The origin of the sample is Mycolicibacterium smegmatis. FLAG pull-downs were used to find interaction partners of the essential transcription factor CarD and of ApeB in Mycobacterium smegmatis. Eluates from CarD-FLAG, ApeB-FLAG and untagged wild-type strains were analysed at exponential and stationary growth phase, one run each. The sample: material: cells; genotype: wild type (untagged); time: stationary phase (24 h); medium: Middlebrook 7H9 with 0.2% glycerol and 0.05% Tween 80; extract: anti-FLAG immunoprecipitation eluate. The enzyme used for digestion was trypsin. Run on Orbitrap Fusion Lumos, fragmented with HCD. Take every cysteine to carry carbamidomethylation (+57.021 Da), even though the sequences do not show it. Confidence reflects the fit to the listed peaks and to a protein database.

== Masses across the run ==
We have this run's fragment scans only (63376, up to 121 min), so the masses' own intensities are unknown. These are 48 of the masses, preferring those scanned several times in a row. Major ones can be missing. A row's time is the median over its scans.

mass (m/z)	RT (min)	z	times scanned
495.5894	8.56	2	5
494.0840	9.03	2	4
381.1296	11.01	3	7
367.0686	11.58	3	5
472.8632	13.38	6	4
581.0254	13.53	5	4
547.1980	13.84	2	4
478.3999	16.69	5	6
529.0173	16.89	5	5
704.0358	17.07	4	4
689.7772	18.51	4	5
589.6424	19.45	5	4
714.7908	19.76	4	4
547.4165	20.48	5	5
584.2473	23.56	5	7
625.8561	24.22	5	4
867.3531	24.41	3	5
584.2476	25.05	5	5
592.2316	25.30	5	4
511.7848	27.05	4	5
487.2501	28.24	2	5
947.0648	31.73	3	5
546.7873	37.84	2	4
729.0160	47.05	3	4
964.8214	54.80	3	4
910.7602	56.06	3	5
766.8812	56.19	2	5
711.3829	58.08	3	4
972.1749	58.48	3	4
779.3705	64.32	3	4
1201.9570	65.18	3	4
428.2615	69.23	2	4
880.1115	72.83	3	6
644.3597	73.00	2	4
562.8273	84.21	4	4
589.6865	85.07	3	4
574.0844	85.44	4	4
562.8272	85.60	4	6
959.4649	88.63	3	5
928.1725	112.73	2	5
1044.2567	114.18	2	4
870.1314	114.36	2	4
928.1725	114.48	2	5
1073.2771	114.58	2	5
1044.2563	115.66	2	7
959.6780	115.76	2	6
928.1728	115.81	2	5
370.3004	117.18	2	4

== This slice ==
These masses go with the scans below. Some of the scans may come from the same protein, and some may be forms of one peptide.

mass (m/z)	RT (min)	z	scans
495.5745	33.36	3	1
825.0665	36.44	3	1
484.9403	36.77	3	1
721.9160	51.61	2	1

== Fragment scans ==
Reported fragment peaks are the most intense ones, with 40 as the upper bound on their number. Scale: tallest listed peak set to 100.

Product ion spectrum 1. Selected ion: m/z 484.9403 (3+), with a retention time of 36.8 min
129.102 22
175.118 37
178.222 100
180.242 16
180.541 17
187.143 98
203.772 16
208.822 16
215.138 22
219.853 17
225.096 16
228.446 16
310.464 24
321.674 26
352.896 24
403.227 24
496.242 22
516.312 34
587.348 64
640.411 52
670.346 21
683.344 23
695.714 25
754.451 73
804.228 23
Peak labels: 175.118 y1 | 403.227 y3 | 516.312 y4 | 587.348 y5
Top candidate: TDKDLPPVAIIDR
Estimated confidence: high, 90%
Other candidates: none
Protein: Carbon starvation protein CstA (cstA, I7FIQ9)

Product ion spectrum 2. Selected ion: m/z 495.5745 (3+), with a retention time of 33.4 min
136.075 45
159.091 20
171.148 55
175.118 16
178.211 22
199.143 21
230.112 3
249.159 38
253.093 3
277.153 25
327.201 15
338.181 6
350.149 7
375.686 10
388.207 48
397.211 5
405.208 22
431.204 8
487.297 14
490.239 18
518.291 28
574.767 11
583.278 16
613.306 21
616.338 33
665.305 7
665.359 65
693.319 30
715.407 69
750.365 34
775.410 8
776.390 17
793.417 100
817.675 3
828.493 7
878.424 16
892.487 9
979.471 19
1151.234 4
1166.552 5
Peak labels: 175.118 y1 | 338.181 y2 | 613.306 y4 | 750.365 y5 | 375.686 y5^2 | 878.424 y6 | 979.471 y7 | 490.239 y7^2 | 583.278 y8^2 | 693.319 y10^2 | 431.204 y6-17^2 | 574.767 y8-17^2 | 136.075 imm(Y) | 159.091 imm(W)
Top candidate: VGYWTQHFQYR
Estimated confidence: very high, 99%
Other candidates: none
Protein: Carbon starvation protein CstA (cstA, I7FIQ9)

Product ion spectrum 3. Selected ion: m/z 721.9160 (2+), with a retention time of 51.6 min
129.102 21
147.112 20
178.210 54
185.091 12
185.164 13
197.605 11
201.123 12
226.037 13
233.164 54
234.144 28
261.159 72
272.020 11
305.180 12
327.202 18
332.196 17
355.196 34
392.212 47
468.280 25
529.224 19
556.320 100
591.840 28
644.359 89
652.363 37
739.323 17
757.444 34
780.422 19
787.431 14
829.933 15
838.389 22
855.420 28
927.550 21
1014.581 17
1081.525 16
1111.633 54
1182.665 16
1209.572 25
Peak labels: 147.112 y1 | 644.359 y6 | 757.444 y7 | 927.550 y9 | 1014.581 y10 | 1111.633 y11 | 556.320 y11^2 | 1182.665 y12 | 591.840 y12^2 | 261.159 b2 | 332.196 b3 | 129.102 y1-18 | 233.164 a2 | 185.091 int PS | 355.196 int PSGL | 468.280 int PSGLI
Top candidate: IFAPSGLIPTAVEK
Estimated confidence: very high, 99%
Other candidates: none
Protein: Carbon starvation protein CstA (cstA, I7FIQ9)
Probable second peptide in the scan: LGEDNINVVEGNEQFISASK/3 at m/z 721.69, with 234.144 y2 | 305.180 y3 | 392.212 y4 | 529.224 b5 | 652.363 y6 | 780.422 y7 | 855.420 b8 | 1209.572 y11

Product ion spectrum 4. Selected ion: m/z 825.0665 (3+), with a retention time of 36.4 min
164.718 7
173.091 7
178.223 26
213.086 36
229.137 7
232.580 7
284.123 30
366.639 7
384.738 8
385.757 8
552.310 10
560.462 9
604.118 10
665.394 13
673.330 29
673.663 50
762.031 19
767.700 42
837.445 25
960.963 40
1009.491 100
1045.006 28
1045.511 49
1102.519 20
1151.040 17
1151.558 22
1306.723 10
Peak labels: 552.310 y4 | 665.394 y5 | 837.445 y7 | 960.963 y16^2 | 1009.491 y17^2 | 1045.006 y18^2 | 1102.519 y19^2 | 1151.040 y20^2 | 767.700 y20^3 | 173.091 b2 | 213.086 int PD | 284.123 int PDA | 1045.511 y18^2 13C
Top candidate: ATPDAPPTDRIEEQDGDITYIR
Estimated confidence: high, 90%
Other candidates: none
Protein: Carbon starvation protein CstA (cstA, I7FIQ9)

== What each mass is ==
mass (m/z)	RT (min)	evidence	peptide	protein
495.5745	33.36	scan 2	VGYWTQHFQYR	cstA
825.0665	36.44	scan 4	ATPDAPPTDRIEEQDGDITYIR	cstA
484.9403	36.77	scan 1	TDKDLPPVAIIDR	cstA
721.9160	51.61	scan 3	IFAPSGLIPTAVEK	cstA

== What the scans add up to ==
- Scans 1, 2, 3 and 4: 4 peptides of Carbon starvation protein CstA (cstA, I7FIQ9). These scans cover residues 2-36, 647-657 and 729-742 of its 768 residues.